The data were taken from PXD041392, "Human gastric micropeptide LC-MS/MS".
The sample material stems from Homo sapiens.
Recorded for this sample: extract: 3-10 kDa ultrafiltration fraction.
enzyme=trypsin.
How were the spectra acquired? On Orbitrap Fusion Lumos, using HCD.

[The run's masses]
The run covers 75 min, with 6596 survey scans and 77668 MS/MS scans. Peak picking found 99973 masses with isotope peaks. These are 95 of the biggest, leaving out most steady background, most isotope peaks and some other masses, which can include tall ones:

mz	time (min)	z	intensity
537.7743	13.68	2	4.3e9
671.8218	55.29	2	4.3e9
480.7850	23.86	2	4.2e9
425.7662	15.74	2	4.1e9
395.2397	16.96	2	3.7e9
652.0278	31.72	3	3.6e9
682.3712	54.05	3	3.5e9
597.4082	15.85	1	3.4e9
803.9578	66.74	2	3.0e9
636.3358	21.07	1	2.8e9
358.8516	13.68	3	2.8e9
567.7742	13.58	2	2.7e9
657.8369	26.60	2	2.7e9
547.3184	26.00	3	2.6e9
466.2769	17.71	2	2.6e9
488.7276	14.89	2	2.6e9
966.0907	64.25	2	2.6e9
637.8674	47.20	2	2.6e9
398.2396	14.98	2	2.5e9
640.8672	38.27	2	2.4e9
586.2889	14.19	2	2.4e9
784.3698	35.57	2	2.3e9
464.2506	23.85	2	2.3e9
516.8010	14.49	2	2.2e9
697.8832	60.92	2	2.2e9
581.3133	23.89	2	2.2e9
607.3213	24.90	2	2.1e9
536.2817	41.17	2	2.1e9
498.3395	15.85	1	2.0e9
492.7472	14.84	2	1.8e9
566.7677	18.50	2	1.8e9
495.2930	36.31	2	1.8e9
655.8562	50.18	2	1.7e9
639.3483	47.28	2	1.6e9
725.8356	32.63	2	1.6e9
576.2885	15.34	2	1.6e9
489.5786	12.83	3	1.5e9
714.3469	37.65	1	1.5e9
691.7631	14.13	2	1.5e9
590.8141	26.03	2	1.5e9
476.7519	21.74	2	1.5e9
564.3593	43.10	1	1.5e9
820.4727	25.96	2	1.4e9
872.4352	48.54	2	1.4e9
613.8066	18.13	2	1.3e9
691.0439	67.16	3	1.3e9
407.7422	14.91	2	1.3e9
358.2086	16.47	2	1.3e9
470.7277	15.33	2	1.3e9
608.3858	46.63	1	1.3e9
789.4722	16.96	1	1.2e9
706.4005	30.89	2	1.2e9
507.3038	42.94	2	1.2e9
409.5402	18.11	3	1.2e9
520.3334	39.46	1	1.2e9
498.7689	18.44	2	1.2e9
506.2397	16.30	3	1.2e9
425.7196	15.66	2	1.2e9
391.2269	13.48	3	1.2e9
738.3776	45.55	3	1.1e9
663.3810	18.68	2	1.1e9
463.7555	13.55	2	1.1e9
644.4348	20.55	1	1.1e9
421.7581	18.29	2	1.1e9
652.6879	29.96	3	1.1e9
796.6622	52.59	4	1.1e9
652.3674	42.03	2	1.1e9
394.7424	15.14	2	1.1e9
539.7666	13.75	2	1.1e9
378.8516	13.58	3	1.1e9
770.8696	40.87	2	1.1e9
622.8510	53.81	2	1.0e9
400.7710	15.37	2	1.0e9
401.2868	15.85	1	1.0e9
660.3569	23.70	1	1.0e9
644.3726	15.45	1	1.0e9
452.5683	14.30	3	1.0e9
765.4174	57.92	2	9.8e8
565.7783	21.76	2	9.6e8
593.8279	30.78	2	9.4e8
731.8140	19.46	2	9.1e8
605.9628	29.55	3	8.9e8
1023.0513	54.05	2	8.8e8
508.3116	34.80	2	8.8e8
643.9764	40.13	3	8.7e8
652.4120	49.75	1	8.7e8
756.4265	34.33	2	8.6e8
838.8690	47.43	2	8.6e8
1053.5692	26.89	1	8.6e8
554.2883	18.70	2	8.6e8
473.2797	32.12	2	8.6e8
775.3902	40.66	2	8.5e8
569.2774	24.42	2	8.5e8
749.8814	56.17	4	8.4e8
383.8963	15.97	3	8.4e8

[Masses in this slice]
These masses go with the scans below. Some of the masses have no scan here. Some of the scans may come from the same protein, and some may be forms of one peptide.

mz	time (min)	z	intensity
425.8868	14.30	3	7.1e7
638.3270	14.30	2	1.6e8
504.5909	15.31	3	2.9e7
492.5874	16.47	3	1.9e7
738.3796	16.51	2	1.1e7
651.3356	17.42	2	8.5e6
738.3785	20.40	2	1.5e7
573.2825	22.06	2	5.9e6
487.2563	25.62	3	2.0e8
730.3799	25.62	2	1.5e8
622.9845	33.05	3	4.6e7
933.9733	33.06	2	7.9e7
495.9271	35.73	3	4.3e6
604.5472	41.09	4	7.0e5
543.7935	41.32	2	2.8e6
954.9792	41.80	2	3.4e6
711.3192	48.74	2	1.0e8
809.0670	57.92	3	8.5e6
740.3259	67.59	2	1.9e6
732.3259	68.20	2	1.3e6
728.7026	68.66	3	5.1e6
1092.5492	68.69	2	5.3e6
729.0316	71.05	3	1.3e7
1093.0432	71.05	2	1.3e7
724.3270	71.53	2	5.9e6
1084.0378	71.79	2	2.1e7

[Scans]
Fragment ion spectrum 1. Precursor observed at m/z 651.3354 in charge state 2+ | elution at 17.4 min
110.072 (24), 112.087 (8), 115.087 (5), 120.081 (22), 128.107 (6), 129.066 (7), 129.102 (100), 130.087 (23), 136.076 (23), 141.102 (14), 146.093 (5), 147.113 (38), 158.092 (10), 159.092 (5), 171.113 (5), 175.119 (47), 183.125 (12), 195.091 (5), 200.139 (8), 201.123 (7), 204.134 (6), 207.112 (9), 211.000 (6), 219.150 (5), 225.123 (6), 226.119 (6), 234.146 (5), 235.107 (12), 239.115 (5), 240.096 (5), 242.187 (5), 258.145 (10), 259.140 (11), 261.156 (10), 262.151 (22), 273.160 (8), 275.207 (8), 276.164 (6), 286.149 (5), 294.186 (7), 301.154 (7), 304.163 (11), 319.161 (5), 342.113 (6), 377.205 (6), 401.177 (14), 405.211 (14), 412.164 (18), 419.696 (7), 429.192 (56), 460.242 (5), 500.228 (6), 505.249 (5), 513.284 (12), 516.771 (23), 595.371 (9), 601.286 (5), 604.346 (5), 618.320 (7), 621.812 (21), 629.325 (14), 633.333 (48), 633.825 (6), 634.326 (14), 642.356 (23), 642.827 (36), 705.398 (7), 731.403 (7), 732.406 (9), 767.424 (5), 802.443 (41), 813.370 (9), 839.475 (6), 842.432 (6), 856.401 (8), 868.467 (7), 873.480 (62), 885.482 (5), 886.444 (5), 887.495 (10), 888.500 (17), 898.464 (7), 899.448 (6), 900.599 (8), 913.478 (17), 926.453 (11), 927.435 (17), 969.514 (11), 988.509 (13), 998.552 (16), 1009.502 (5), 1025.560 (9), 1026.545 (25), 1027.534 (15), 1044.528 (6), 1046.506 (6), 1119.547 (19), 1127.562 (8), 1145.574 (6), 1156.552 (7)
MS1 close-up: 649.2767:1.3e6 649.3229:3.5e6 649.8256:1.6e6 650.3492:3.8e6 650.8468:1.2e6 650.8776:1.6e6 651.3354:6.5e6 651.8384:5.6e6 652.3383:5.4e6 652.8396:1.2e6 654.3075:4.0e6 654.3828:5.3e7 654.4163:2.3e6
Top candidate: (+26)-RMDAPTSAAVTR, 0.90
Peak identities: 175.119 (y(1)); 276.164 (y(2)); 604.346 (y(6)); 705.398 (y(7)); 802.443 (y(8)); 873.480 (y(9)); 988.509 (y(10)); 1119.547 (y(11)); 183.125 (b(1)); 429.192 (b(3)); 500.228 (b(4)); 856.401 (b(8)); 927.435 (b(9)); 1127.562 (b(11)); 158.092 (y(1)-NH3); 259.140 (y(2)-NH3); 412.164 (b(3)-NH3); 419.696 (b(8)-H2O++); 505.249 (b(10)-NH3++); 899.448 (a(9)); 642.827 (parent-NH3++); 112.087 (immonium R-NH3)

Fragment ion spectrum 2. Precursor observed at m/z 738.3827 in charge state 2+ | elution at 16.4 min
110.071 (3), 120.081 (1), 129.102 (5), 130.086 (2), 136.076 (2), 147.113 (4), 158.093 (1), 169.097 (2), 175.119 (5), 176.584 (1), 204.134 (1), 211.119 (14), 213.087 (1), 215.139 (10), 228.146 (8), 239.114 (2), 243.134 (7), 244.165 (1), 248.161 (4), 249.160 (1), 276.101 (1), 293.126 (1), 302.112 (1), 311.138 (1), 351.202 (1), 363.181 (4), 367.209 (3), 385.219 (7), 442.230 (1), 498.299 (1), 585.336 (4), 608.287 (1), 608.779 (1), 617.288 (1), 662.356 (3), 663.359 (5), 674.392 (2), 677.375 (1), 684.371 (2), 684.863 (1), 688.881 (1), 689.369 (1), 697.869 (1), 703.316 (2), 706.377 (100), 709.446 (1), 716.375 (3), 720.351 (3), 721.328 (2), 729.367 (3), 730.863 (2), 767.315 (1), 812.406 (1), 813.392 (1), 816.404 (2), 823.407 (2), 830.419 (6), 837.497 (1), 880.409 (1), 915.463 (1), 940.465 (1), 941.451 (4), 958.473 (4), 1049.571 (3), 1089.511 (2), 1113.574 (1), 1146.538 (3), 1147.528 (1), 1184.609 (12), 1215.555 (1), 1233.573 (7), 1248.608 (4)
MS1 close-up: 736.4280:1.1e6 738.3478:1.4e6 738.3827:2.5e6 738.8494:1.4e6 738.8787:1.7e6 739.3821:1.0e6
Top candidate: ARPATVLGAM(ox)EMGR, 0.90
Peak identities: 175.119 (y(1)); 363.181 (y(3)); 767.315 (y(7)); 880.409 (y(8)); 1248.608 (y(12)); 228.146 (b(2)); 837.497 (b(9)); 1113.574 (b(11)); 158.093 (y(1)-NH3); 703.316 (y(7)-CH4SO); 816.404 (y(8)-CH4SO); 1184.609 (y(12)-CH4SO); 211.119 (b(2)-NH3); 1049.571 (b(11)-CH4SO); 706.377 (parent-CH4SO++); 729.367 (parent-H2O++)

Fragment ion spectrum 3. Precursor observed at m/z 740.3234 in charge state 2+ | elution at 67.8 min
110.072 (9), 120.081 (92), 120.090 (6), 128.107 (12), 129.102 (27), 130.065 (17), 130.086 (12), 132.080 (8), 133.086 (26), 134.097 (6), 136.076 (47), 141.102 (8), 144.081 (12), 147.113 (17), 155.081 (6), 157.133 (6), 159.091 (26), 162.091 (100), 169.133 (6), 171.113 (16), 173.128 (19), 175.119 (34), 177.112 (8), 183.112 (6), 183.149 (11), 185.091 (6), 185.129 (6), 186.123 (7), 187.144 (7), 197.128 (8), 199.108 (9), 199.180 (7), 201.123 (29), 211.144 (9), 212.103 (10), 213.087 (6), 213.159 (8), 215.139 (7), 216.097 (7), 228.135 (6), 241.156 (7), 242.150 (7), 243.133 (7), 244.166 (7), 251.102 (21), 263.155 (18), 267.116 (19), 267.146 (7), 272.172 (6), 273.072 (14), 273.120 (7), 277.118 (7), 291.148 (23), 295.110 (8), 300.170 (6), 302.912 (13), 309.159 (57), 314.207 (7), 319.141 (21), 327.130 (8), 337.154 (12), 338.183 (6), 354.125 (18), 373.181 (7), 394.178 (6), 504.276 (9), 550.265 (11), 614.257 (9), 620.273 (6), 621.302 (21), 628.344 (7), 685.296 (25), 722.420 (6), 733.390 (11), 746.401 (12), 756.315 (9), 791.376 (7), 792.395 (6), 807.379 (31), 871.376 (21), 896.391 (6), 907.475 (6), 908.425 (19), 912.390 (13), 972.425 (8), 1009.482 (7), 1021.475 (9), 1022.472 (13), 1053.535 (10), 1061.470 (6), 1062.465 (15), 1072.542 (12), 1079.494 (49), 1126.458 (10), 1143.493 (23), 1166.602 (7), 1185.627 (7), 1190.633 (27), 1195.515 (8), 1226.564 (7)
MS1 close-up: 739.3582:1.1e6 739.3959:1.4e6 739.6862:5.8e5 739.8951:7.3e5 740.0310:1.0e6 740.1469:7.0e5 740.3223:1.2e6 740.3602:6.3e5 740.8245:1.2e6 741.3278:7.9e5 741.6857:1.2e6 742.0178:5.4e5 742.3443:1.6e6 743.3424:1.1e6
Top candidate: (ac)-FFGNTWAEM(ox)YR, 0.80
Peak identities: 175.119 (y(1)); 338.183 (y(2)); 614.257 (y(4)); 685.296 (y(5)); 871.376 (y(6)); 972.425 (y(7)); 1143.493 (y(9)); 337.154 (b(2)); 394.178 (b(3)); 550.265 (y(4)-CH4SO); 621.302 (y(5)-CH4SO); 807.379 (y(6)-CH4SO); 908.425 (y(7)-CH4SO); 1022.472 (y(8)-CH4SO); 1079.494 (y(9)-CH4SO); 1126.458 (y(9)-NH3); 1226.564 (y(10)-CH4SO); 319.141 (b(2)-H2O); 162.091 (a(1)); 309.159 (a(2)); 273.120 (internal GNT); 120.081 (immonium F); 136.076 (immonium Y); 159.091 (immonium W)

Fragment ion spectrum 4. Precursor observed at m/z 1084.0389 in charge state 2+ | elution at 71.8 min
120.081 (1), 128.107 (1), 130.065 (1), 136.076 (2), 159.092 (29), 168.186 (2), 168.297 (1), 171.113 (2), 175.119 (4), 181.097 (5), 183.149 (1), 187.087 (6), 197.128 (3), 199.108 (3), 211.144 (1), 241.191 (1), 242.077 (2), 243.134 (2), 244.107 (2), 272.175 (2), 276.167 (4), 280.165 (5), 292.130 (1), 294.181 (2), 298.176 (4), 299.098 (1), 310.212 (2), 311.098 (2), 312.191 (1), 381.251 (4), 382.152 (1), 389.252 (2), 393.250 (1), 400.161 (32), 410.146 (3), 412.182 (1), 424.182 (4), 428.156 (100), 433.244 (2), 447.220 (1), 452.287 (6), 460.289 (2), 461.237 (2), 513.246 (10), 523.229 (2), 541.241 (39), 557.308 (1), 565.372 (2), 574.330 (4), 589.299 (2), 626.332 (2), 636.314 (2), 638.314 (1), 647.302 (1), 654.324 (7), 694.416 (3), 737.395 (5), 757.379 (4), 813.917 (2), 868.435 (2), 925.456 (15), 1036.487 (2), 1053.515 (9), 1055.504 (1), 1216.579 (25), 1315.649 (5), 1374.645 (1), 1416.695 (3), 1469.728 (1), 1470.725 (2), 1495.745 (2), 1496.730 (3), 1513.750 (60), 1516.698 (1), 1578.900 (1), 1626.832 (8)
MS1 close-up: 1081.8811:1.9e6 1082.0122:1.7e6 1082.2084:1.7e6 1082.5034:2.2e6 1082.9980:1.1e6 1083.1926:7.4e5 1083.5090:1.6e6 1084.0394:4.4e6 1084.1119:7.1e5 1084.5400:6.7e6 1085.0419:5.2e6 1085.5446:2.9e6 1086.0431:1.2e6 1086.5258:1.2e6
Top candidate: SN(-nh3)GWILPTVYQGMYNAITR, 0.70
Peak identities: 175.119 (y(1)); 276.167 (y(2)); 389.252 (y(3)); 460.289 (y(4)); 574.330 (y(5)); 737.395 (y(6)); 868.435 (y(7)); 925.456 (y(8)); 1053.515 (y(9)); 1216.579 (y(10)); 1315.649 (y(11)); 1416.695 (y(12)); 1513.750 (y(13)); 757.379 (y(13)++); 1626.832 (y(14)); 813.917 (y(14)++); 242.077 (b(3)); 428.156 (b(4)); 541.241 (b(5)); 654.324 (b(6)); 557.308 (y(5)-NH3); 1036.487 (y(9)-NH3); 1495.745 (y(13)-H2O); 1496.730 (y(13)-NH3); 410.146 (b(4)-H2O); 523.229 (b(5)-H2O); 636.314 (b(6)-H2O); 400.161 (a(4)); 513.246 (a(5)); 626.332 (a(6)); 171.113 (internal PT-CO); 181.097 (internal PT-H2O); 183.149 (internal LP-CO); 199.108 (internal PT); 211.144 (internal LP); 244.107 (internal GW); 280.165 (internal PTV-H2O); 292.130 (internal YQ); 294.181 (internal LPT-H2O); 298.176 (internal PTV); 312.191 (internal LPT); 461.237 (internal PTVY); 589.299 (internal PTVYQ); 136.076 (immonium Y); 159.092 (immonium W)

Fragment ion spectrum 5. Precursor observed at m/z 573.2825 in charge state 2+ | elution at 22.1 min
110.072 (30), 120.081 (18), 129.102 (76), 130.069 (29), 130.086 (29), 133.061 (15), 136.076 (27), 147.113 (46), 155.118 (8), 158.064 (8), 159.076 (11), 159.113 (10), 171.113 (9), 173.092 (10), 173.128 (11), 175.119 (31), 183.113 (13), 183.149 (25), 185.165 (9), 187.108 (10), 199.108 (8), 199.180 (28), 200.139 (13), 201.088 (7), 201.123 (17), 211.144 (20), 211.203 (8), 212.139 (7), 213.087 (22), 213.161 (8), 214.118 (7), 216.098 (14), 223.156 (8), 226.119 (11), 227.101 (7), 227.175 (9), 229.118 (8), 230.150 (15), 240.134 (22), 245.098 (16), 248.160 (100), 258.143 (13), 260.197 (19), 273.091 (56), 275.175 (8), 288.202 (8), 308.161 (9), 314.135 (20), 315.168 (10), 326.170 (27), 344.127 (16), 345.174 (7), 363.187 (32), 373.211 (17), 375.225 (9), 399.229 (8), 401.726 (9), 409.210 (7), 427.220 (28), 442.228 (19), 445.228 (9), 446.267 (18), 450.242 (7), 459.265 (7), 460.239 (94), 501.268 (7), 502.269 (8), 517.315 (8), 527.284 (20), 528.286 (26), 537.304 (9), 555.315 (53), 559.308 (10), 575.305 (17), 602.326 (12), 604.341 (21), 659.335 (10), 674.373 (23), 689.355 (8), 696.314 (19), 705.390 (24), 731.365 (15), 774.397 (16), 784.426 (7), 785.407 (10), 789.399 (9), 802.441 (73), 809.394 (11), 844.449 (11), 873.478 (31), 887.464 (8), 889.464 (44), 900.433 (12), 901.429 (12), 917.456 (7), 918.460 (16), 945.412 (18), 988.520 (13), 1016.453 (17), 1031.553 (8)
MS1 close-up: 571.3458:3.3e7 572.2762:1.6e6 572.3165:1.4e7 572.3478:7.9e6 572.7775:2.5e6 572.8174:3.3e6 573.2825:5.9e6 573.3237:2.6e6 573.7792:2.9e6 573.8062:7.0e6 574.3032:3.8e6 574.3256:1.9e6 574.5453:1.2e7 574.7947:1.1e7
Compared with scan 1, the neutral mass is about 156.11 Da lighter. The peaks in common include that scan's y(1), y(6), y(7), y(8) and y(9). Shifted by that mass: scan 1's b(3) to 273.091 (b(2) here), b(4) to 344.127 (b(3) here).
Top candidate: (+26)-MDAPTSAAVTR, 0.90
Peak identities: 175.119 (y(1)); 517.315 (y(5)); 604.341 (y(6)); 705.390 (y(7)); 802.441 (y(8)); 401.726 (y(8)++); 873.478 (y(9)); 158.064 (b(1)); 273.091 (b(2)); 344.127 (b(3)); 784.426 (y(8)-H2O); 130.069 (a(1)); 245.098 (a(2))

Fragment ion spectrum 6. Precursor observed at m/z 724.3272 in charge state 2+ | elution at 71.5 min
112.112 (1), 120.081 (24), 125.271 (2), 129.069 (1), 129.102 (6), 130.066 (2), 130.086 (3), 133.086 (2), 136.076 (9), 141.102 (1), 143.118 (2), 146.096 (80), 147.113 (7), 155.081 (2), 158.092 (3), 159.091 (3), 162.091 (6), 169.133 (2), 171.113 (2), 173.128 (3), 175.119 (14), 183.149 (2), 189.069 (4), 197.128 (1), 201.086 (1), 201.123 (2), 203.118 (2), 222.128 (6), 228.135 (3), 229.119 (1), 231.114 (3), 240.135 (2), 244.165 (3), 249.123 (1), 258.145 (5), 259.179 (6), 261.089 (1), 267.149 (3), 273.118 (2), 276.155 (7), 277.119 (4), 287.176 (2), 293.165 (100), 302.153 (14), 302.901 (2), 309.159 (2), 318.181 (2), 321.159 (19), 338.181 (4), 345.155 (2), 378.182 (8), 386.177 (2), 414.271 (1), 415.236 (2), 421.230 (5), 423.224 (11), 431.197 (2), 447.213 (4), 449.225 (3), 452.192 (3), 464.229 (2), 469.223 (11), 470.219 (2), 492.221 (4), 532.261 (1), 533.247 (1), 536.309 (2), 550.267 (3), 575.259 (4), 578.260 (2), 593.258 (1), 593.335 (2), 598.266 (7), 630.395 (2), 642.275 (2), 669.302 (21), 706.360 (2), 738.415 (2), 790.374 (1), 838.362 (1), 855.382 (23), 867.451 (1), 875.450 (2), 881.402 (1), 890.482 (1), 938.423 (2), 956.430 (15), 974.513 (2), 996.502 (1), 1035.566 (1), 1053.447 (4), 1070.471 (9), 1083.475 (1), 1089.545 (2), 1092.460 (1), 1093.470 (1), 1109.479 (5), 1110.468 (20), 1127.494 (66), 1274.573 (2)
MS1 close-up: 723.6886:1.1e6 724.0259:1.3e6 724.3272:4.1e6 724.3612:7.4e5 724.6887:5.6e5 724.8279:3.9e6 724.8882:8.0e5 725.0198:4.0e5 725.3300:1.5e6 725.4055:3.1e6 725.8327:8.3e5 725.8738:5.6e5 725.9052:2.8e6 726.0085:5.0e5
Top candidate: (+26)-FFGNTWAEMYR, 0.80
Peak identities: 175.119 (y(1)); 338.181 (y(2)); 469.223 (y(3)); 598.266 (y(4)); 669.302 (y(5)); 855.382 (y(6)); 956.430 (y(7)); 1070.471 (y(8)); 1127.494 (y(9)); 1274.573 (y(10)); 321.159 (b(2)); 378.182 (b(3)); 492.221 (b(4)); 1110.468 (b(9)); 158.092 (y(1)-NH3); 452.192 (y(3)-NH3); 838.362 (y(6)-NH3); 938.423 (y(7)-H2O); 1053.447 (y(8)-NH3); 1109.479 (y(9)-H2O); 575.259 (b(5)-H2O); 1092.460 (b(9)-H2O); 146.096 (a(1)); 293.165 (a(2)); 464.229 (a(4)); 201.086 (internal AE); 261.089 (internal EM); 273.118 (internal GNT); 120.081 (immonium F); 136.076 (immonium Y); 159.091 (immonium W); 1093.470 (b(9)-H2O iso1)

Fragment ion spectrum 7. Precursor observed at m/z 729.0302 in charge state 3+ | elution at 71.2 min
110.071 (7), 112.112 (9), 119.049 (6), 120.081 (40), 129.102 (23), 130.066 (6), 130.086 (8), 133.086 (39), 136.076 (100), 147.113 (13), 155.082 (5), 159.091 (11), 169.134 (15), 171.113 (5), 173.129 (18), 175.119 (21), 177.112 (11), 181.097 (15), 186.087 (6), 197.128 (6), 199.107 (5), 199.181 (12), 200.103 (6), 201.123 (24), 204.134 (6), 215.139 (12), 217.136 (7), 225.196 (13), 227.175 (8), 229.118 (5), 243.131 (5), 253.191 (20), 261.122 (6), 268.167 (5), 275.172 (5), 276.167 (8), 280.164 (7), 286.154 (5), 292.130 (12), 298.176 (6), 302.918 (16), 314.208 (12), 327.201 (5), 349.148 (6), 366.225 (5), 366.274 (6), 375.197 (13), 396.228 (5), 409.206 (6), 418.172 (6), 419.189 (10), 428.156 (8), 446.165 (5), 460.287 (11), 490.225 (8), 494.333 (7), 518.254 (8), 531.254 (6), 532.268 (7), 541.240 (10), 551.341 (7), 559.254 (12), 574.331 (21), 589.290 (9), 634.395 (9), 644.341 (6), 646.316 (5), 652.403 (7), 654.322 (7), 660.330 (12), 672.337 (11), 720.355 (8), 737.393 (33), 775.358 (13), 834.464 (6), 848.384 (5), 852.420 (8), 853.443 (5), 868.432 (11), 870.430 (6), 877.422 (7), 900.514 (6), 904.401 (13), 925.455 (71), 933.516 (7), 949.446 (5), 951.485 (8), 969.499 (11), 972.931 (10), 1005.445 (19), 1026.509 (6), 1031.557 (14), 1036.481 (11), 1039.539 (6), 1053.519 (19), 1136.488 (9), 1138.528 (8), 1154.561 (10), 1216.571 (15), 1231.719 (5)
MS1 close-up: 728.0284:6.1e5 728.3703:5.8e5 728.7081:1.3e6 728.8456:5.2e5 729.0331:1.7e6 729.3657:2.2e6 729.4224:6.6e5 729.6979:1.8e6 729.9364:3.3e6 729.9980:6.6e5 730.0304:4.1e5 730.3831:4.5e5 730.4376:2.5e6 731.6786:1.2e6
Top candidate: SN(deam)GWILPTVYQGMYNAITR, 0.95
Peak identities: 175.119 (y(1)); 276.167 (y(2)); 460.287 (y(4)); 574.331 (y(5)); 737.393 (y(6)); 868.432 (y(7)); 925.455 (y(8)); 1053.519 (y(9)); 1216.571 (y(10)); 446.165 (b(4)); 559.254 (b(5)); 672.337 (b(6)); 870.430 (b(8)); 969.499 (b(9)); 720.355 (y(6)-NH3); 1036.481 (y(9)-NH3); 518.254 (y(9)-H2O++); 428.156 (b(4)-H2O); 541.240 (b(5)-H2O); 654.322 (b(6)-H2O); 852.420 (b(8)-H2O); 951.485 (b(9)-H2O); 418.172 (a(4)); 531.254 (a(5)); 644.341 (a(6)); 280.164 (internal PTV-H2O); 298.176 (internal PTV); 349.148 (internal YQG); 646.316 (internal PTVYQG); 136.076 (immonium Y); 159.091 (immonium W)

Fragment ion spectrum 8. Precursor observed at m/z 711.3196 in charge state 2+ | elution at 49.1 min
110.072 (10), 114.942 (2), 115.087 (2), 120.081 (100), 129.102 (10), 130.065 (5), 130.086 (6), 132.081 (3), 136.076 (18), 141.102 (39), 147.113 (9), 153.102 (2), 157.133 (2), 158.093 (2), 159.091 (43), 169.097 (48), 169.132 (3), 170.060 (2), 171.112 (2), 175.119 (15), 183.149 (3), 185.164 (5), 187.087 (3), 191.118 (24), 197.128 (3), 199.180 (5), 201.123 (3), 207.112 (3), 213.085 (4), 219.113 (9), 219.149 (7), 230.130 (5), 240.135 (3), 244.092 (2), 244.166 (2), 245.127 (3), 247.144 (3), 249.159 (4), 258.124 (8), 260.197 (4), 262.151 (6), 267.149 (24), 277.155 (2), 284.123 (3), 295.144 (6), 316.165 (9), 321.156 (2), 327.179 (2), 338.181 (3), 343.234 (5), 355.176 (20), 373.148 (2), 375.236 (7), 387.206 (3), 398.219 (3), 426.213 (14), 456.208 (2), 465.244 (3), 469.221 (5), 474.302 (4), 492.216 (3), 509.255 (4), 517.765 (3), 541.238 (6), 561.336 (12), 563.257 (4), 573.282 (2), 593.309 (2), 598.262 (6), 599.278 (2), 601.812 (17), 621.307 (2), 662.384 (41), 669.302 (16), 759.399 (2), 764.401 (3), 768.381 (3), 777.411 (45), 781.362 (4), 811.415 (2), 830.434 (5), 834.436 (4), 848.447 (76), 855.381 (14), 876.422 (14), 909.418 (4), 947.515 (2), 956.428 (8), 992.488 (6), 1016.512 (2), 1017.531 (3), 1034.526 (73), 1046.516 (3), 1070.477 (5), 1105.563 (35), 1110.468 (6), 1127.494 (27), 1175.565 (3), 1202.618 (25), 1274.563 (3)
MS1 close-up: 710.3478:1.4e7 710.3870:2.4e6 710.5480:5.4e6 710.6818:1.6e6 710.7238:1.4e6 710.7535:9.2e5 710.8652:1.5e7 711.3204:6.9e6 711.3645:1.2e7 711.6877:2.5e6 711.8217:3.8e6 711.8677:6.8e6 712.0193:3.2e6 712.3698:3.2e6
Top candidate: FFGNTWAEMYR, 0.99
Peak identities: 175.119 (y(1)); 338.181 (y(2)); 469.221 (y(3)); 598.262 (y(4)); 669.302 (y(5)); 855.381 (y(6)); 956.428 (y(7)); 1070.477 (y(8)); 1127.494 (y(9)); 1274.563 (y(10)); 295.144 (b(2)); 158.093 (y(1)-NH3); 321.156 (y(2)-NH3); 1110.468 (y(9)-NH3); 267.149 (a(2)); 120.081 (immonium F); 136.076 (immonium Y); 159.091 (immonium W)
Apparently also in the isolation window: AFPAWADTSVLSR (2+, m/z 710.86): 219.113 (b(2)); 262.151 (y(2)); 316.165 (b(3)); 375.236 (y(3)); 474.302 (y(4)); 561.336 (y(5)); 573.282 (b(5)); 662.384 (y(6)); 777.411 (y(7)); 848.447 (y(8)); 1034.526 (y(9)); 1105.563 (y(10)); 1202.618 (y(11))

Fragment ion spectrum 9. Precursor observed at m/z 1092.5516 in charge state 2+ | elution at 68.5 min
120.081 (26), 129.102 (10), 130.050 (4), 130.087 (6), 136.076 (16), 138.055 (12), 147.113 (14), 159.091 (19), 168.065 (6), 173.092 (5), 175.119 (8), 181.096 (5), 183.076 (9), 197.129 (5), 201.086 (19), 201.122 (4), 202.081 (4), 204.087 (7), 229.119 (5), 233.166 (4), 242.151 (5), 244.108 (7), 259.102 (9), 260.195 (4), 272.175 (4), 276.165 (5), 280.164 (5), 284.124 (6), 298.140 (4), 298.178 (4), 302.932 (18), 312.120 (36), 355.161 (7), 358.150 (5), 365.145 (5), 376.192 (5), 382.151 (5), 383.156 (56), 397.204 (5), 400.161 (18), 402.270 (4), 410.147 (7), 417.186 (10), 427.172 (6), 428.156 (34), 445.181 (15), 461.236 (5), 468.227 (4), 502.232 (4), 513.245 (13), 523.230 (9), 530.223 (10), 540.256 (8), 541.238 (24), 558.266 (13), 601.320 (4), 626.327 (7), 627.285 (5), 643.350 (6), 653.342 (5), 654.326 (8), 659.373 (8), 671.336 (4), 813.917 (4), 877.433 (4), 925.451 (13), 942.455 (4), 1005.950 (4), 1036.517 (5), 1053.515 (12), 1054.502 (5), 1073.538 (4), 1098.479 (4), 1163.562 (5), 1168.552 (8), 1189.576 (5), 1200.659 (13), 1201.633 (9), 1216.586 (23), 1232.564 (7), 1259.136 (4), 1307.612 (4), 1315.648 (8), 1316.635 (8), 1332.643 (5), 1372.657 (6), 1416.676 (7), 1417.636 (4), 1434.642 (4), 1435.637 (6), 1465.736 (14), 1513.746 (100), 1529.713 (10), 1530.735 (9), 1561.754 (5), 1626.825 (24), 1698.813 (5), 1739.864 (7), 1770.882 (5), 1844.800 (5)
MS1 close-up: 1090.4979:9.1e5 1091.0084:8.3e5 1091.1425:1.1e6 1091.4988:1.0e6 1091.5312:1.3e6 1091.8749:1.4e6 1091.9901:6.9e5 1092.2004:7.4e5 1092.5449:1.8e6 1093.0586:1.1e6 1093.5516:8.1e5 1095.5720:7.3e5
Relative to scan 7, the neutral mass is about 0.98 Da lighter. Shared peaks include that scan's y(1), y(2), y(8), y(9) and y(10). Moved by the same mass: that scan's b(4) to 445.181, b(5) to 558.266.
Top candidate: SNGWILPTVYQGMYNAITR, 0.99
Peak identities: 175.119 (y(1)); 276.165 (y(2)); 925.451 (y(8)); 1053.515 (y(9)); 1216.586 (y(10)); 1315.648 (y(11)); 1416.676 (y(12)); 1513.746 (y(13)); 1626.825 (y(14)); 813.917 (y(14)++); 202.081 (b(2)); 259.102 (b(3)); 445.181 (b(4)); 558.266 (b(5)); 427.172 (b(4)-H2O); 428.156 (b(4)-NH3); 540.256 (b(5)-H2O); 541.238 (b(5)-NH3); 653.342 (b(6)-H2O); 654.326 (b(6)-NH3); 417.186 (a(4)); 280.164 (internal PTV-H2O); 298.178 (internal PTV); 358.150 (internal NGW); 461.236 (internal PTVY); 136.076 (immonium Y); 159.091 (immonium W)

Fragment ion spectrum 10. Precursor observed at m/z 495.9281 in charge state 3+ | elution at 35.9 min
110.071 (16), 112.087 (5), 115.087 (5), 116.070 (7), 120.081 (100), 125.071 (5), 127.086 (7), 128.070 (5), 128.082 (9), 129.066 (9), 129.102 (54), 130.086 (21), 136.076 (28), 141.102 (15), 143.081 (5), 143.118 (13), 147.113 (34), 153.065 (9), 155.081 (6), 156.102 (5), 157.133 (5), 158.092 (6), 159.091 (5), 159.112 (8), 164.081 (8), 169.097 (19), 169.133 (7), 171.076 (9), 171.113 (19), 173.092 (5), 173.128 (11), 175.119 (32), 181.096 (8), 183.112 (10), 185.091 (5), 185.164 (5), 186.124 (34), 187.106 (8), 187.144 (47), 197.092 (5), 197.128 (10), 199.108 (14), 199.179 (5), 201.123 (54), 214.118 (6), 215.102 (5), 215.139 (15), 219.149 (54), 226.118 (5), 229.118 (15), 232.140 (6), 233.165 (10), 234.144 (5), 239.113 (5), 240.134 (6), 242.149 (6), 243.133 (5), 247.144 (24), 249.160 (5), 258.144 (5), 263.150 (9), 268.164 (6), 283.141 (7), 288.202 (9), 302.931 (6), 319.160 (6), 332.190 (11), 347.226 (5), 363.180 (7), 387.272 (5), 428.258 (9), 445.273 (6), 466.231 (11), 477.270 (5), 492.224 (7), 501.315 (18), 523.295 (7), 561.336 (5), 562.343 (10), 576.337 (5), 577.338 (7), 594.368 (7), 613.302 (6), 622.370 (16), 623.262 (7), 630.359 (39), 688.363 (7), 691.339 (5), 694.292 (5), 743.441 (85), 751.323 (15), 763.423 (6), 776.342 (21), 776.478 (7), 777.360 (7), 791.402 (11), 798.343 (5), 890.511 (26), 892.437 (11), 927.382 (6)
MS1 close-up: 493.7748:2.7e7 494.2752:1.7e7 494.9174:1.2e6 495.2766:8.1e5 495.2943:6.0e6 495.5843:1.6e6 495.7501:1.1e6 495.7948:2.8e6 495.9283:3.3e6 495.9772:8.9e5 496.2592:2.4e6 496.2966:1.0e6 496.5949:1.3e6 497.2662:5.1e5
Top candidate: (+26)-ARPATVLGAMEMGR, 0.30
Peak identities: 175.119 (y(1)); 232.140 (y(2)); 363.180 (y(3)); 492.224 (y(4)); 623.262 (y(5)); 694.292 (y(6)); 751.323 (y(7)); 523.295 (b(5)); 622.370 (b(6)); 158.092 (y(1)-NH3); 594.368 (a(6)); 112.087 (immonium R-NH3)

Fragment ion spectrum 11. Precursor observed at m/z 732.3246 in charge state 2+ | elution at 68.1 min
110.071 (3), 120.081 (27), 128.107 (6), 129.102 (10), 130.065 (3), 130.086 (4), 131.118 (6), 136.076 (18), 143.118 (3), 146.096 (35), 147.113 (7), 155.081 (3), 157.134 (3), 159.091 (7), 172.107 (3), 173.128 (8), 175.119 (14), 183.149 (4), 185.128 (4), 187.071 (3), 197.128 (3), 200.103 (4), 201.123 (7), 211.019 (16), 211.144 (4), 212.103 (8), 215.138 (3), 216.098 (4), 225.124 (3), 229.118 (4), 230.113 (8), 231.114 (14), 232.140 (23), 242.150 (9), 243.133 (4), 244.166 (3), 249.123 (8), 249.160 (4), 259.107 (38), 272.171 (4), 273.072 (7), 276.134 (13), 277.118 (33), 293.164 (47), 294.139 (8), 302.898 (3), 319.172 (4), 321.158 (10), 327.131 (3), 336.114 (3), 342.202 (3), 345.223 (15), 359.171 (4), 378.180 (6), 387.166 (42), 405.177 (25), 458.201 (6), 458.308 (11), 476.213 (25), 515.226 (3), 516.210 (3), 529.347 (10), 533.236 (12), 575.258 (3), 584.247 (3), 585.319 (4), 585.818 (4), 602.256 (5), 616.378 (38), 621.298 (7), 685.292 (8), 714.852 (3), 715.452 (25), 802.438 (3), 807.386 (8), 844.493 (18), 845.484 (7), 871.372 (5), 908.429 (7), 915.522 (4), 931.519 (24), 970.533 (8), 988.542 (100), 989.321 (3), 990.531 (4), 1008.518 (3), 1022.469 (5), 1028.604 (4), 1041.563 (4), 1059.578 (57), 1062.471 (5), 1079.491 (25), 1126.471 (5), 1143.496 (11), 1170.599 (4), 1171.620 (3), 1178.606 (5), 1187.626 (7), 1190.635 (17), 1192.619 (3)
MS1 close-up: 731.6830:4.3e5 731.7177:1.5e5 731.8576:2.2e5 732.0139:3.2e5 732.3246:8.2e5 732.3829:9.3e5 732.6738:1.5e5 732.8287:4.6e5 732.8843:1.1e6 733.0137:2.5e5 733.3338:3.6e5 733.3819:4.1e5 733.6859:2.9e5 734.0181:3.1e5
Top candidate: (+26)-FFGNTWAEM(ox)YR, 0.30
Peak identities: 175.119 (y(1)); 685.292 (y(5)); 871.372 (y(6)); 1143.496 (y(9)); 321.158 (b(2)); 378.180 (b(3)); 1126.471 (b(9)); 621.298 (y(5)-CH4SO); 908.429 (y(7)-CH4SO); 1022.469 (y(8)-CH4SO); 1079.491 (y(9)-CH4SO); 575.258 (b(5)-H2O); 1062.471 (b(9)-CH4SO); 146.096 (a(1)); 293.164 (a(2)); 120.081 (immonium F); 136.076 (immonium Y); 159.091 (immonium W)

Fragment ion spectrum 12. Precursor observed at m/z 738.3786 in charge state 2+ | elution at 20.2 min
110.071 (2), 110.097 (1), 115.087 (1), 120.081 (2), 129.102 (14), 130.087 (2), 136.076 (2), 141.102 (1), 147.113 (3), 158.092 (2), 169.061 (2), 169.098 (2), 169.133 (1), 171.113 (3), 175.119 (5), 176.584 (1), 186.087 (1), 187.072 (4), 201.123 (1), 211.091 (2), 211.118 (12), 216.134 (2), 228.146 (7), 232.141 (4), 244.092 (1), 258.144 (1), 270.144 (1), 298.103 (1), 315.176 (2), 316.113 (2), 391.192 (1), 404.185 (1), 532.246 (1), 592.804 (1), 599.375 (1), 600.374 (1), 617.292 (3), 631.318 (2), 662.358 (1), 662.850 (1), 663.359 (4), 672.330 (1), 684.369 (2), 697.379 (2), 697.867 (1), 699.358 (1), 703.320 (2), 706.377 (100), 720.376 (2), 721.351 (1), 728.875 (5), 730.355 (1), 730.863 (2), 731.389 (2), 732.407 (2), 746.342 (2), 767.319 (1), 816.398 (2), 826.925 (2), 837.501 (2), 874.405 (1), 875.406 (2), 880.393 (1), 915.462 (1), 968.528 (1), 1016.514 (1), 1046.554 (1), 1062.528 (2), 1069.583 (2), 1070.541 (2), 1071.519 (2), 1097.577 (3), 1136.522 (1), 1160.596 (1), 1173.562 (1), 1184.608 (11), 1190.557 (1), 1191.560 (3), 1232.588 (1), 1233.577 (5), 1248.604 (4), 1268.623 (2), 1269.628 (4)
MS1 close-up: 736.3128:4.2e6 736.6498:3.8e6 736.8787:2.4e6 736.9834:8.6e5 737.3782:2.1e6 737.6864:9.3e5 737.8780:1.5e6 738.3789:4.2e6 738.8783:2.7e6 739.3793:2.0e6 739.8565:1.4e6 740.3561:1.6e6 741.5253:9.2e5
Same precursor as scan 2, but 4 min later. A modification may sit on another residue here, which would move the fragments between the two sites. Shared peaks include scan 2's b(2), b(9), y(1), y(7) and y(12).
Top candidate: ARPATVLGAMEM(ox)GR, 0.98
Peak identities: 175.119 (y(1)); 232.141 (y(2)); 767.319 (y(7)); 1248.604 (y(12)); 228.146 (b(2)); 837.501 (b(9)); 968.528 (b(10)); 1097.577 (b(11)); 158.092 (y(1)-NH3); 315.176 (y(3)-CH4SO); 703.320 (y(7)-CH4SO); 816.398 (y(8)-CH4SO); 1016.514 (y(10)-CH4SO); 532.246 (y(10)-NH3++); 1184.608 (y(12)-CH4SO); 211.118 (b(2)-NH3); 1069.583 (a(11)); 706.377 (parent-CH4SO++)

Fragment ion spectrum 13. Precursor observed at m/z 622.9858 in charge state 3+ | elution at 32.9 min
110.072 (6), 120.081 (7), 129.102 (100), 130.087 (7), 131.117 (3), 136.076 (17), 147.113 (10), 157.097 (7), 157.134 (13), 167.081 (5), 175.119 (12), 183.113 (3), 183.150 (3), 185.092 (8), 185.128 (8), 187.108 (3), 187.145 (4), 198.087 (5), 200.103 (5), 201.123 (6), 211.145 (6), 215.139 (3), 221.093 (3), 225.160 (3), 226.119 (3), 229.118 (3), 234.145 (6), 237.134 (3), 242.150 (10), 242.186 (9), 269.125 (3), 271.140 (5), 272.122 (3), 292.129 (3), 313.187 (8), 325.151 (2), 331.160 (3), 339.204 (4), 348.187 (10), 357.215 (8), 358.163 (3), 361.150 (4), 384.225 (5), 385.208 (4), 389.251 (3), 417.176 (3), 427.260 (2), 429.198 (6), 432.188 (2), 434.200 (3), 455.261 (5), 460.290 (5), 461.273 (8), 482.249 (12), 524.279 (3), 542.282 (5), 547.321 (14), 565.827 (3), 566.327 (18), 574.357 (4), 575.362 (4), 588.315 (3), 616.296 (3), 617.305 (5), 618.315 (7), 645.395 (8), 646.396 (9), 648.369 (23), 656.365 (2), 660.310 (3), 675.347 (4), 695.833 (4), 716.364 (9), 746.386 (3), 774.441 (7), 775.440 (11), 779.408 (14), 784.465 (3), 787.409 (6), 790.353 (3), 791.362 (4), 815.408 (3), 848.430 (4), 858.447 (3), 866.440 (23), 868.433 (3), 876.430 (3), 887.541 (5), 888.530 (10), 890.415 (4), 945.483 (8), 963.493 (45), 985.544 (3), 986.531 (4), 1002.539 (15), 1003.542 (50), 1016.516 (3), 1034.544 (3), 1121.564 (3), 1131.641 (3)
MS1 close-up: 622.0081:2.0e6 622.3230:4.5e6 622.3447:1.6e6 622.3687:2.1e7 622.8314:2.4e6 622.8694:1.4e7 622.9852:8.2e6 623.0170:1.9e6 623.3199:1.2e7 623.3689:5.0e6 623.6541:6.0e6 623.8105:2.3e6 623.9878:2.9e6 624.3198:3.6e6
Top candidate: ALQAAYGASAPSMTSATLR, 0.99
Peak identities: 175.119 (y(1)); 389.251 (y(3)); 460.290 (y(4)); 547.321 (y(5)); 648.369 (y(6)); 779.408 (y(7)); 866.440 (y(8)); 963.493 (y(9)); 482.249 (y(9)++); 1121.564 (y(11)); 185.128 (b(2)); 313.187 (b(3)); 384.225 (b(4)); 455.261 (b(5)); 675.347 (b(7)); 746.386 (b(8)); 848.430 (y(8)-H2O); 945.483 (y(9)-H2O); 1016.516 (y(10)-H2O); 815.408 (b(9)-H2O); 157.134 (a(2)); 617.305 (parent-NH3+++); 271.140 (internal QAA); 292.129 (internal AYG); 136.076 (immonium Y)
Apparently also in the isolation window: LKDLEALLNSK (2+, m/z 622.37): 147.113 (y(1)); 234.145 (y(2)); 242.186 (b(2)); 348.187 (y(3)); 357.215 (b(3)); 461.273 (y(4)); 574.357 (y(5)); 645.395 (y(6)); 774.441 (y(7))

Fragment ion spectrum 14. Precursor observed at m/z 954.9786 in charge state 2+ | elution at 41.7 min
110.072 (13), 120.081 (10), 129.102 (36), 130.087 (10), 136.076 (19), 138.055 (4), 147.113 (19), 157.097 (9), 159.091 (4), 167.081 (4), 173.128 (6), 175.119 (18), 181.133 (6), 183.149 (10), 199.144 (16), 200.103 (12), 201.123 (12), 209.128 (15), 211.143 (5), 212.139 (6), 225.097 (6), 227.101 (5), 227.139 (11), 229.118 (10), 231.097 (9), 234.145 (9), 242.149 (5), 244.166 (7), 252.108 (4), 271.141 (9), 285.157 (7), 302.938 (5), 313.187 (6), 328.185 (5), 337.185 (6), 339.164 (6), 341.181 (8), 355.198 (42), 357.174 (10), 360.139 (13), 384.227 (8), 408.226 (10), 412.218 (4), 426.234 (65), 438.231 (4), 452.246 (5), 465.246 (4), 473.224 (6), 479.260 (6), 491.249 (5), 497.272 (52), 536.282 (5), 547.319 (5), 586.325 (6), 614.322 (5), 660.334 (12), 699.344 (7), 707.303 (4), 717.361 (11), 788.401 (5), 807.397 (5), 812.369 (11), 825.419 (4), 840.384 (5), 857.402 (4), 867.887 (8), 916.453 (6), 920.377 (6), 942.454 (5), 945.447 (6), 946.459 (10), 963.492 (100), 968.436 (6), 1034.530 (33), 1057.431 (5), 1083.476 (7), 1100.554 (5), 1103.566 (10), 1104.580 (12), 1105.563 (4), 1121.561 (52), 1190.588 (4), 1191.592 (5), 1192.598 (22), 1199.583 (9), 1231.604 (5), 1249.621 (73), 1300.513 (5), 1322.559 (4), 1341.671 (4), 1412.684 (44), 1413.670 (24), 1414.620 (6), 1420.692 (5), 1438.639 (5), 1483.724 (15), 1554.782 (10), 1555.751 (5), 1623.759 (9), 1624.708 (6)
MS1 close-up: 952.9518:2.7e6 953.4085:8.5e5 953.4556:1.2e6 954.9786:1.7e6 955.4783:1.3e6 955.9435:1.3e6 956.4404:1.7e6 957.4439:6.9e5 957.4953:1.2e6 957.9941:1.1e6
Relative to scan 13, this peptide measures about 42.01 Da heavier. Shared peaks include scan 13's y(1), y(5), y(9) and y(11). Shifted by that mass: scan 13's b(2) to 227.139, b(3) to 355.198, b(4) to 426.234, b(5) to 497.272, b(7) to 717.361.
Top candidate: (ac)-ALQAAYGASAPSMTSATLR, 0.80
Peak identities: 175.119 (y(1)); 547.319 (y(5)); 963.492 (y(9)); 1034.530 (y(10)); 1121.561 (y(11)); 1192.598 (y(12)); 1249.621 (y(13)); 1412.684 (y(14)); 1483.724 (y(15)); 227.139 (b(2)); 355.198 (b(3)); 426.234 (b(4)); 497.272 (b(5)); 660.334 (b(6)); 717.361 (b(7)); 788.401 (b(8)); 946.459 (b(10)); 1231.604 (y(13)-H2O); 209.128 (b(2)-H2O); 337.185 (b(3)-H2O); 408.226 (b(4)-H2O); 479.260 (b(5)-H2O); 699.344 (b(7)-H2O); 199.144 (a(2)); 200.103 (internal QA); 242.149 (internal LQ); 271.141 (internal QAA); 313.187 (internal LQA); 384.227 (internal LQAA); 136.076 (immonium Y)

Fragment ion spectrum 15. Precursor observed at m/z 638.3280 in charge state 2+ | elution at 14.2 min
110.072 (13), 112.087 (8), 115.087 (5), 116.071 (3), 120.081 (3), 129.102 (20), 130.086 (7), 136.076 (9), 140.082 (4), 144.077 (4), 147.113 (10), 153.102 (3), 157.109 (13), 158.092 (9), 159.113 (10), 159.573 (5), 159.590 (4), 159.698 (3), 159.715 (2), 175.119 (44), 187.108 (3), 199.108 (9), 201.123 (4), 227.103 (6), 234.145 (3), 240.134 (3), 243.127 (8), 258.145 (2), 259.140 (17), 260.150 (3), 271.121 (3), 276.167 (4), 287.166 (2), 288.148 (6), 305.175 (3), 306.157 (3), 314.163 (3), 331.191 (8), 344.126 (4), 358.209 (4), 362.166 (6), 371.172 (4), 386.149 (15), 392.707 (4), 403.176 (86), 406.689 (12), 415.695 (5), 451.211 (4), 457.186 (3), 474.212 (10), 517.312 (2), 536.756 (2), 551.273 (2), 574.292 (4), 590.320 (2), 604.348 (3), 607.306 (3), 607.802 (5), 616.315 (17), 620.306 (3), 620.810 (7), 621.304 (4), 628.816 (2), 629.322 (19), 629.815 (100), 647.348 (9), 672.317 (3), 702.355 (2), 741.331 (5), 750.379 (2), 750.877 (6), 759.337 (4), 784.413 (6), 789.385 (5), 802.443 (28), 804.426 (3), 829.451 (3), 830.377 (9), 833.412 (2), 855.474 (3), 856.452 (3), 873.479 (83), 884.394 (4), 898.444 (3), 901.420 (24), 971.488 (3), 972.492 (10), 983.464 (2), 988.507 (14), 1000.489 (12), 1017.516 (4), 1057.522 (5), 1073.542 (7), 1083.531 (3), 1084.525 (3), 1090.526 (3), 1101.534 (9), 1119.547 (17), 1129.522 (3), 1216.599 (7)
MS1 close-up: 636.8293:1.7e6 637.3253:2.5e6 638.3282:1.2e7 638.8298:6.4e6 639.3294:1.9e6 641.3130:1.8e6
Relative to scan 1, this peptide measures about 26.01 Da lighter. Recurring here: that scan's y(1), y(2), y(6), y(8), y(9), y(10) and y(11). Moved by the same mass: scan 1's b(3) to 403.176, b(4) to 474.212, b(8) to 830.377, b(9) to 901.420, b(11) to 1101.534.
Top candidate: RMDAPTSAAVTR, 0.99
Peak identities: 175.119 (y(1)); 276.167 (y(2)); 517.312 (y(5)); 604.348 (y(6)); 802.443 (y(8)); 873.479 (y(9)); 988.507 (y(10)); 1119.547 (y(11)); 288.148 (b(2)); 403.176 (b(3)); 474.212 (b(4)); 672.317 (b(6)); 759.337 (b(7)); 830.377 (b(8)); 415.695 (b(8)++); 901.420 (b(9)); 451.211 (b(9)++); 1000.489 (b(10)); 1101.534 (b(11)); 551.273 (b(11)++); 157.109 (y(1)-H2O); 158.092 (y(1)-NH3); 259.140 (y(2)-NH3); 358.209 (y(3)-NH3); 855.474 (y(9)-H2O); 856.452 (y(9)-NH3); 971.488 (y(10)-NH3); 271.121 (b(2)-NH3); 386.149 (b(3)-NH3); 457.186 (b(4)-NH3); 741.331 (b(7)-H2O); 371.172 (b(7)-H2O++); 406.689 (b(8)-H2O++); 884.394 (b(9)-NH3); 983.464 (b(10)-NH3); 1083.531 (b(11)-H2O); 260.150 (a(2)); 972.492 (a(10)); 1073.542 (a(11)); 629.322 (parent-H2O++); 629.815 (parent-NH3++); 199.108 (internal PT); 201.123 (internal VT); 112.087 (immonium R-NH3); 1084.525 (b(11)-H2O iso1)

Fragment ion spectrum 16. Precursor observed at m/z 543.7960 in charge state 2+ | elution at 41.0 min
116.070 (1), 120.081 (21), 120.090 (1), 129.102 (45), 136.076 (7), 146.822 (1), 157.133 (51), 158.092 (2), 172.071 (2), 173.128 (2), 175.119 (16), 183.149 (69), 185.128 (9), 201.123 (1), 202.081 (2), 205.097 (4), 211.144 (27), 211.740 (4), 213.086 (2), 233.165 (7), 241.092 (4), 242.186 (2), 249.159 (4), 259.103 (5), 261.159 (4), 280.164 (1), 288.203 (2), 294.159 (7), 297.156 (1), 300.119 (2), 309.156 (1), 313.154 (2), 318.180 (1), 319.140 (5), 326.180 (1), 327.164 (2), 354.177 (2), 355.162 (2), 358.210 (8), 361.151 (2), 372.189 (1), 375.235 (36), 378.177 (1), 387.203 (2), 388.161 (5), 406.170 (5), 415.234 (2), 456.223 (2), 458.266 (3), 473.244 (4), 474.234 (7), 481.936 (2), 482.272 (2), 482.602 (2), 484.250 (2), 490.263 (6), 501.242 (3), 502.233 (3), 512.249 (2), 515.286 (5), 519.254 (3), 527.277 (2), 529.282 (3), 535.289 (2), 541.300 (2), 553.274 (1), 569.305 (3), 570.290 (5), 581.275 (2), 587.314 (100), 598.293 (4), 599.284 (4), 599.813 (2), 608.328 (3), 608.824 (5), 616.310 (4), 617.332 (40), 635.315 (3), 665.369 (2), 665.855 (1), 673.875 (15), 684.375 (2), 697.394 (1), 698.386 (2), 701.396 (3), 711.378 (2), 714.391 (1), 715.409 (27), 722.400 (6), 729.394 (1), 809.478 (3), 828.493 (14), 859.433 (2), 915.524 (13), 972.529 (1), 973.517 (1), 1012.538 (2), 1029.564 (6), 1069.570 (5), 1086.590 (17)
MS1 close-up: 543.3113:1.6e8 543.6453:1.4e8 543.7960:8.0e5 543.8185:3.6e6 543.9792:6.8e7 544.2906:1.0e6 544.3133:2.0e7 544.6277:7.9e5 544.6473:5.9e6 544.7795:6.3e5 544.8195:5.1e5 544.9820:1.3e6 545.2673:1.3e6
Top candidate: GNSLKPDSLR, 0.99
Peak identities: 175.119 (y(1)); 288.203 (y(2)); 375.235 (y(3)); 490.263 (y(4)); 587.314 (y(5)); 294.159 (y(5)++); 715.409 (y(6)); 358.210 (y(6)++); 828.493 (y(7)); 915.524 (y(8)); 458.266 (y(8)++); 1029.564 (y(9)); 515.286 (y(9)++); 172.071 (b(2)); 259.103 (b(3)); 372.189 (b(4)); 158.092 (y(1)-NH3); 569.305 (y(5)-H2O); 570.290 (y(5)-NH3); 697.394 (y(6)-H2O); 698.386 (y(6)-NH3); 1012.538 (y(9)-NH3); 241.092 (b(3)-H2O); 354.177 (b(4)-H2O); 355.162 (b(4)-NH3); 482.272 (b(5)-H2O); 535.289 (parent-NH3++); 1086.590 (parent); 300.119 (internal PDS)

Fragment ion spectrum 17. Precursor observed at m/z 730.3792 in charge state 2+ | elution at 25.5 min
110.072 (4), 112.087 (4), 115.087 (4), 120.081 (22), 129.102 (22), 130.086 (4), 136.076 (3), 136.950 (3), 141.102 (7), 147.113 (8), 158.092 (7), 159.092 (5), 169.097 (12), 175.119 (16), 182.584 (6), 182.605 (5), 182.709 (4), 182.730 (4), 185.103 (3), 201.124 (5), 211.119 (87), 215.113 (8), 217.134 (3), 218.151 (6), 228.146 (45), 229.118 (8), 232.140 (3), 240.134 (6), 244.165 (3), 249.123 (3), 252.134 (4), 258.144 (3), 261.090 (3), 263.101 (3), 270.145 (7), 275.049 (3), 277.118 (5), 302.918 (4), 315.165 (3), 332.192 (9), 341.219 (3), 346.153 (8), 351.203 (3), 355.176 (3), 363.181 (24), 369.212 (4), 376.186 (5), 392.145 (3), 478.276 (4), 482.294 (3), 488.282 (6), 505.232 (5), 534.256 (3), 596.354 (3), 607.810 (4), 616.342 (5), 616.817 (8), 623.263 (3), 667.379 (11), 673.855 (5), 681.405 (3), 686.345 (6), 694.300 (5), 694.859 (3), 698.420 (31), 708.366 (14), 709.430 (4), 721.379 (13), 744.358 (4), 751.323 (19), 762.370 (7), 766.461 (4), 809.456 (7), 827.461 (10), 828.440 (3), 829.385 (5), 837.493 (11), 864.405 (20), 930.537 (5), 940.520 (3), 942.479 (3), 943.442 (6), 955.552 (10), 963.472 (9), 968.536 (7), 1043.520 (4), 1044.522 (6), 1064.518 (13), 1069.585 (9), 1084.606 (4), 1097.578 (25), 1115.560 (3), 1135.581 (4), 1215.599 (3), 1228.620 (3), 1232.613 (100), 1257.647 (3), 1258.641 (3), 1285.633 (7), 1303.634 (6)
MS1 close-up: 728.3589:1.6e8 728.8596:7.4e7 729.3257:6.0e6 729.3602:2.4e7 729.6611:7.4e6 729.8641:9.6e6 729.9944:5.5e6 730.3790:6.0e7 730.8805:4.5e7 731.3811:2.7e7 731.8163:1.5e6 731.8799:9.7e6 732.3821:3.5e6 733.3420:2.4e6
Against scan 12, this peptide measures about 16.00 Da lighter. The peaks in common include that scan's b(2), b(9), b(10), b(11), y(1) and y(2). Moved by the same mass: that scan's y(7) to 751.323, y(12) to 1232.613.
Top candidate: ARPATVLGAMEMGR, 0.99
Peak identities: 175.119 (y(1)); 232.140 (y(2)); 363.181 (y(3)); 623.263 (y(5)); 694.300 (y(6)); 751.323 (y(7)); 864.405 (y(8)); 963.472 (y(9)); 1064.518 (y(10)); 1232.613 (y(12)); 694.859 (y(13)++); 228.146 (b(2)); 596.354 (b(6)); 709.430 (b(7)); 766.461 (b(8)); 837.493 (b(9)); 968.536 (b(10)); 1097.578 (b(11)); 1228.620 (b(12)); 1285.633 (b(13)); 158.092 (y(1)-NH3); 215.113 (y(2)-NH3); 346.153 (y(3)-NH3); 607.810 (y(12)-H2O++); 686.345 (y(13)-NH3++); 211.119 (b(2)-NH3); 1069.585 (a(11)); 1257.647 (a(13)); 721.379 (parent-H2O++); 141.102 (internal PA-CO); 169.097 (internal PA); 201.124 (internal TV); 252.134 (internal PAT-H2O); 261.090 (internal ME); 270.145 (internal PAT); 341.219 (internal VLGA); 369.212 (internal PATV); 482.294 (internal PATVL); 112.087 (immonium R-NH3); 1258.641 (a(13) iso1)

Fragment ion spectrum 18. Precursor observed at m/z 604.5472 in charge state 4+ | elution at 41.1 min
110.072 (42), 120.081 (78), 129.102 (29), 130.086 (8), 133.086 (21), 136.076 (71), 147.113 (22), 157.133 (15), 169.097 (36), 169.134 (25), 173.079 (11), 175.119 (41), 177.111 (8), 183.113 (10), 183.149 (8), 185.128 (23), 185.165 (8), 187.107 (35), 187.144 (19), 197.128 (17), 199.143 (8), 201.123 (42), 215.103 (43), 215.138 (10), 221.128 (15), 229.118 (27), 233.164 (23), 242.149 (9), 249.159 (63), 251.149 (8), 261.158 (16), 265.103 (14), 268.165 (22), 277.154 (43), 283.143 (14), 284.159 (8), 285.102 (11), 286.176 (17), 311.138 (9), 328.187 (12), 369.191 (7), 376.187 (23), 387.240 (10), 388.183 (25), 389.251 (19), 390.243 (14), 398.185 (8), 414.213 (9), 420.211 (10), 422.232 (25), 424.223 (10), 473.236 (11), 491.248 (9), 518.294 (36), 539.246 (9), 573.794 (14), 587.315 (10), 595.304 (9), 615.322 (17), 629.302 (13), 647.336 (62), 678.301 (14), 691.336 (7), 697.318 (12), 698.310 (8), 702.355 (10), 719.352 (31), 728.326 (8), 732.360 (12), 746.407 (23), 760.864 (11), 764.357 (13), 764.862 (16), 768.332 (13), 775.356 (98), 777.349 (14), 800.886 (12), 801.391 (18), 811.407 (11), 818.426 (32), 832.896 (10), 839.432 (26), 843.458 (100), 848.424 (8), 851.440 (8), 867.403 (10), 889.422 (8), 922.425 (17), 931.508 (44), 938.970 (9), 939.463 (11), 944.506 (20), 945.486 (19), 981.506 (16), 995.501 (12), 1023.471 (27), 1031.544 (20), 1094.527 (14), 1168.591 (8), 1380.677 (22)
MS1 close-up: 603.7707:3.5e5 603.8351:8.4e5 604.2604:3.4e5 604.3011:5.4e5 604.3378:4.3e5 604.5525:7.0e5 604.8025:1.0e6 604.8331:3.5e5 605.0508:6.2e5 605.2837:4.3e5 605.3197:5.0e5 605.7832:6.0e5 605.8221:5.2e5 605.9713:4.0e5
Top candidate: VDLFYLHM(ox)PDHSTPVEETLR, 0.99
Peak identities: 175.119 (y(1)); 389.251 (y(3)); 518.294 (y(4)); 647.336 (y(5)); 746.407 (y(6)); 843.458 (y(7)); 422.232 (y(7)++); 944.506 (y(8)); 1031.544 (y(9)); 1168.591 (y(10)); 1380.677 (y(12)); 764.357 (y(13)++); 832.896 (y(14)++); 215.103 (b(2)); 328.187 (b(3)); 732.360 (y(13)-CH4SO++); 800.886 (y(14)-CH4SO++); 187.107 (a(2)); 376.187 (internal DLF); 398.185 (internal LHM(ox)); 414.213 (internal YLH); 424.223 (internal LFY); 110.072 (immonium H); 120.081 (immonium F); 136.076 (immonium Y); 764.862 (y(13)++ iso1); 801.391 (y(14)-CH4SO++ iso1)

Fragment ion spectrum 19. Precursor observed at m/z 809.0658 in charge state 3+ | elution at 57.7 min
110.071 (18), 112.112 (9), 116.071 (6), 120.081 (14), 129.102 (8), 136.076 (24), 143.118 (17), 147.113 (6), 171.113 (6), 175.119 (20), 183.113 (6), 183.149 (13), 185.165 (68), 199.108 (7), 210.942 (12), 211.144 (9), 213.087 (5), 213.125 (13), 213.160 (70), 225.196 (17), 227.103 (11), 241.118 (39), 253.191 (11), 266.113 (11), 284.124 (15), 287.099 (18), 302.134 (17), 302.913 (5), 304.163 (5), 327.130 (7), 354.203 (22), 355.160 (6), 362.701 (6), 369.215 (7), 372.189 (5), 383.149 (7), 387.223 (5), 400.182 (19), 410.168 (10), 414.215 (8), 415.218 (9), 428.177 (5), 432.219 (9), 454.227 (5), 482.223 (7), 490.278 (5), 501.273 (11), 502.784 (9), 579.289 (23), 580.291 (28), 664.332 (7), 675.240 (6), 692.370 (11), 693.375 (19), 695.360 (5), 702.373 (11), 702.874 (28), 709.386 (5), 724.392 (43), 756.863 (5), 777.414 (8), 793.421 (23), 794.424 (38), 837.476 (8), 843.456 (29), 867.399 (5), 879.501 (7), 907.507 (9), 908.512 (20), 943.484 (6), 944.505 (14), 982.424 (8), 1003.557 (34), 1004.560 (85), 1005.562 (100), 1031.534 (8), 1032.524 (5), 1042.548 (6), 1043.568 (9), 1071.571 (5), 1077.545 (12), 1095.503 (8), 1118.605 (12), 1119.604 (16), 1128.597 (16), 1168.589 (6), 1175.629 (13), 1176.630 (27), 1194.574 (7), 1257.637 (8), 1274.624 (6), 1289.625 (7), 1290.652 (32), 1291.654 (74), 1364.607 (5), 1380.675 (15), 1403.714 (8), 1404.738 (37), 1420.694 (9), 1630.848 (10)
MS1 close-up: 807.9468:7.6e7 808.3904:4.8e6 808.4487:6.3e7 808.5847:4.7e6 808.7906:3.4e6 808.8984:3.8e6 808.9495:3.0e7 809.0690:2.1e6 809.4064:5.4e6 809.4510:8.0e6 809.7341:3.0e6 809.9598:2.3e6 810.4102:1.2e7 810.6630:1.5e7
Relative to scan 18, this peptide measures about 10.02 Da heavier. Shared peaks include scan 18's y(1), y(7), y(8), y(9), y(10) and y(12).
Top candidate: (+26)-VDLFYLHMPDHSTPVEETLR, 0.75
Peak identities: 175.119 (y(1)); 843.456 (y(7)); 944.505 (y(8)); 1031.534 (y(9)); 1168.589 (y(10)); 1380.675 (y(12)); 241.118 (b(2)); 354.203 (b(3)); 501.273 (b(4)); 664.332 (b(5)); 777.414 (b(6)); 213.125 (a(2)); 110.071 (immonium H); 120.081 (immonium F); 136.076 (immonium Y)

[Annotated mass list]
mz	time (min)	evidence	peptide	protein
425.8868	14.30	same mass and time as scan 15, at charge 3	RMDAPTSAAVTR	AKR7A3 (or a close relative)
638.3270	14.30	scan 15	RMDAPTSAAVTR	AKR7A3 (or a close relative)
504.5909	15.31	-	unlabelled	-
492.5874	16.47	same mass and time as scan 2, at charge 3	ARPATVLGAM(ox)EMGR	AKR7A3 (or a close relative)
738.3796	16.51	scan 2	ARPATVLGAM(ox)EMGR	AKR7A3 (or a close relative)
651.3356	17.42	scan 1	(+26)-RMDAPTSAAVTR	AKR7A3 (or a close relative)
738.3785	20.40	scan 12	ARPATVLGAMEM(ox)GR	AKR7A3 (or a close relative)
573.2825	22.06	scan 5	(+26)-MDAPTSAAVTR	AKR7A3 (or a close relative)
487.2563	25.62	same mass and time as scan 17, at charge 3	ARPATVLGAMEMGR	AKR7A3 (or a close relative)
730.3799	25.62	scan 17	ARPATVLGAMEMGR	AKR7A3 (or a close relative)
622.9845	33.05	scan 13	ALQAAYGASAPSMTSATLR	AKR7A3
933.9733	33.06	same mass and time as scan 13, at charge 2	ALQAAYGASAPSMTSATLR	AKR7A3
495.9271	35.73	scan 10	(+26)-ARPATVLGAMEMGR (only a guess)	AKR7A3 (or a close relative), if the peptide is right
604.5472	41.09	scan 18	VDLFYLHM(ox)PDHSTPVEETLR	AKR7A3
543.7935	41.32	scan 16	GNSLKPDSLR	AKR7A3
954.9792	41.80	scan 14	(ac)-ALQAAYGASAPSMTSATLR (uncertain)	AKR7A3, if the peptide is right
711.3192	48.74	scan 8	FFGNTWAEMYR	AKR7A3
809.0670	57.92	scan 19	(+26)-VDLFYLHMPDHSTPVEETLR (uncertain)	AKR7A3, if the peptide is right
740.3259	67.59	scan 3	(ac)-FFGNTWAEM(ox)YR (uncertain)	AKR7A3, if the peptide is right
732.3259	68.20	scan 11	(+26)-FFGNTWAEM(ox)YR (only a guess)	AKR7A3, if the peptide is right
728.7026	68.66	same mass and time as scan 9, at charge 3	SNGWILPTVYQGMYNAITR	AKR7A3
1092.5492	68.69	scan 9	SNGWILPTVYQGMYNAITR	AKR7A3
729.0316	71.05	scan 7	SN(deam)GWILPTVYQGMYNAITR	AKR7A3
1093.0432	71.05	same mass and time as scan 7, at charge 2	SN(deam)GWILPTVYQGMYNAITR	AKR7A3
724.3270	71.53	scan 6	(+26)-FFGNTWAEMYR (uncertain)	AKR7A3, if the peptide is right
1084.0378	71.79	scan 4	SN(-nh3)GWILPTVYQGMYNAITR (uncertain)	AKR7A3, if the peptide is right

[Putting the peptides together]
- Scans 1, 2, 5, 7, 8, 9, 12, 13, 15, 16, 17 and 18: 8 peptides of Aldo-keto reductase family 7 member A3 (AKR7A3, O95154). These scans cover residues 8-33, 83-92, 107-126, 159-177, 223-233 and 251-269 of its 331 residues. 3 of the peptides could also come from a close relative. Scans 3, 4, 6, 10, 11, 14 and 19 may belong here too.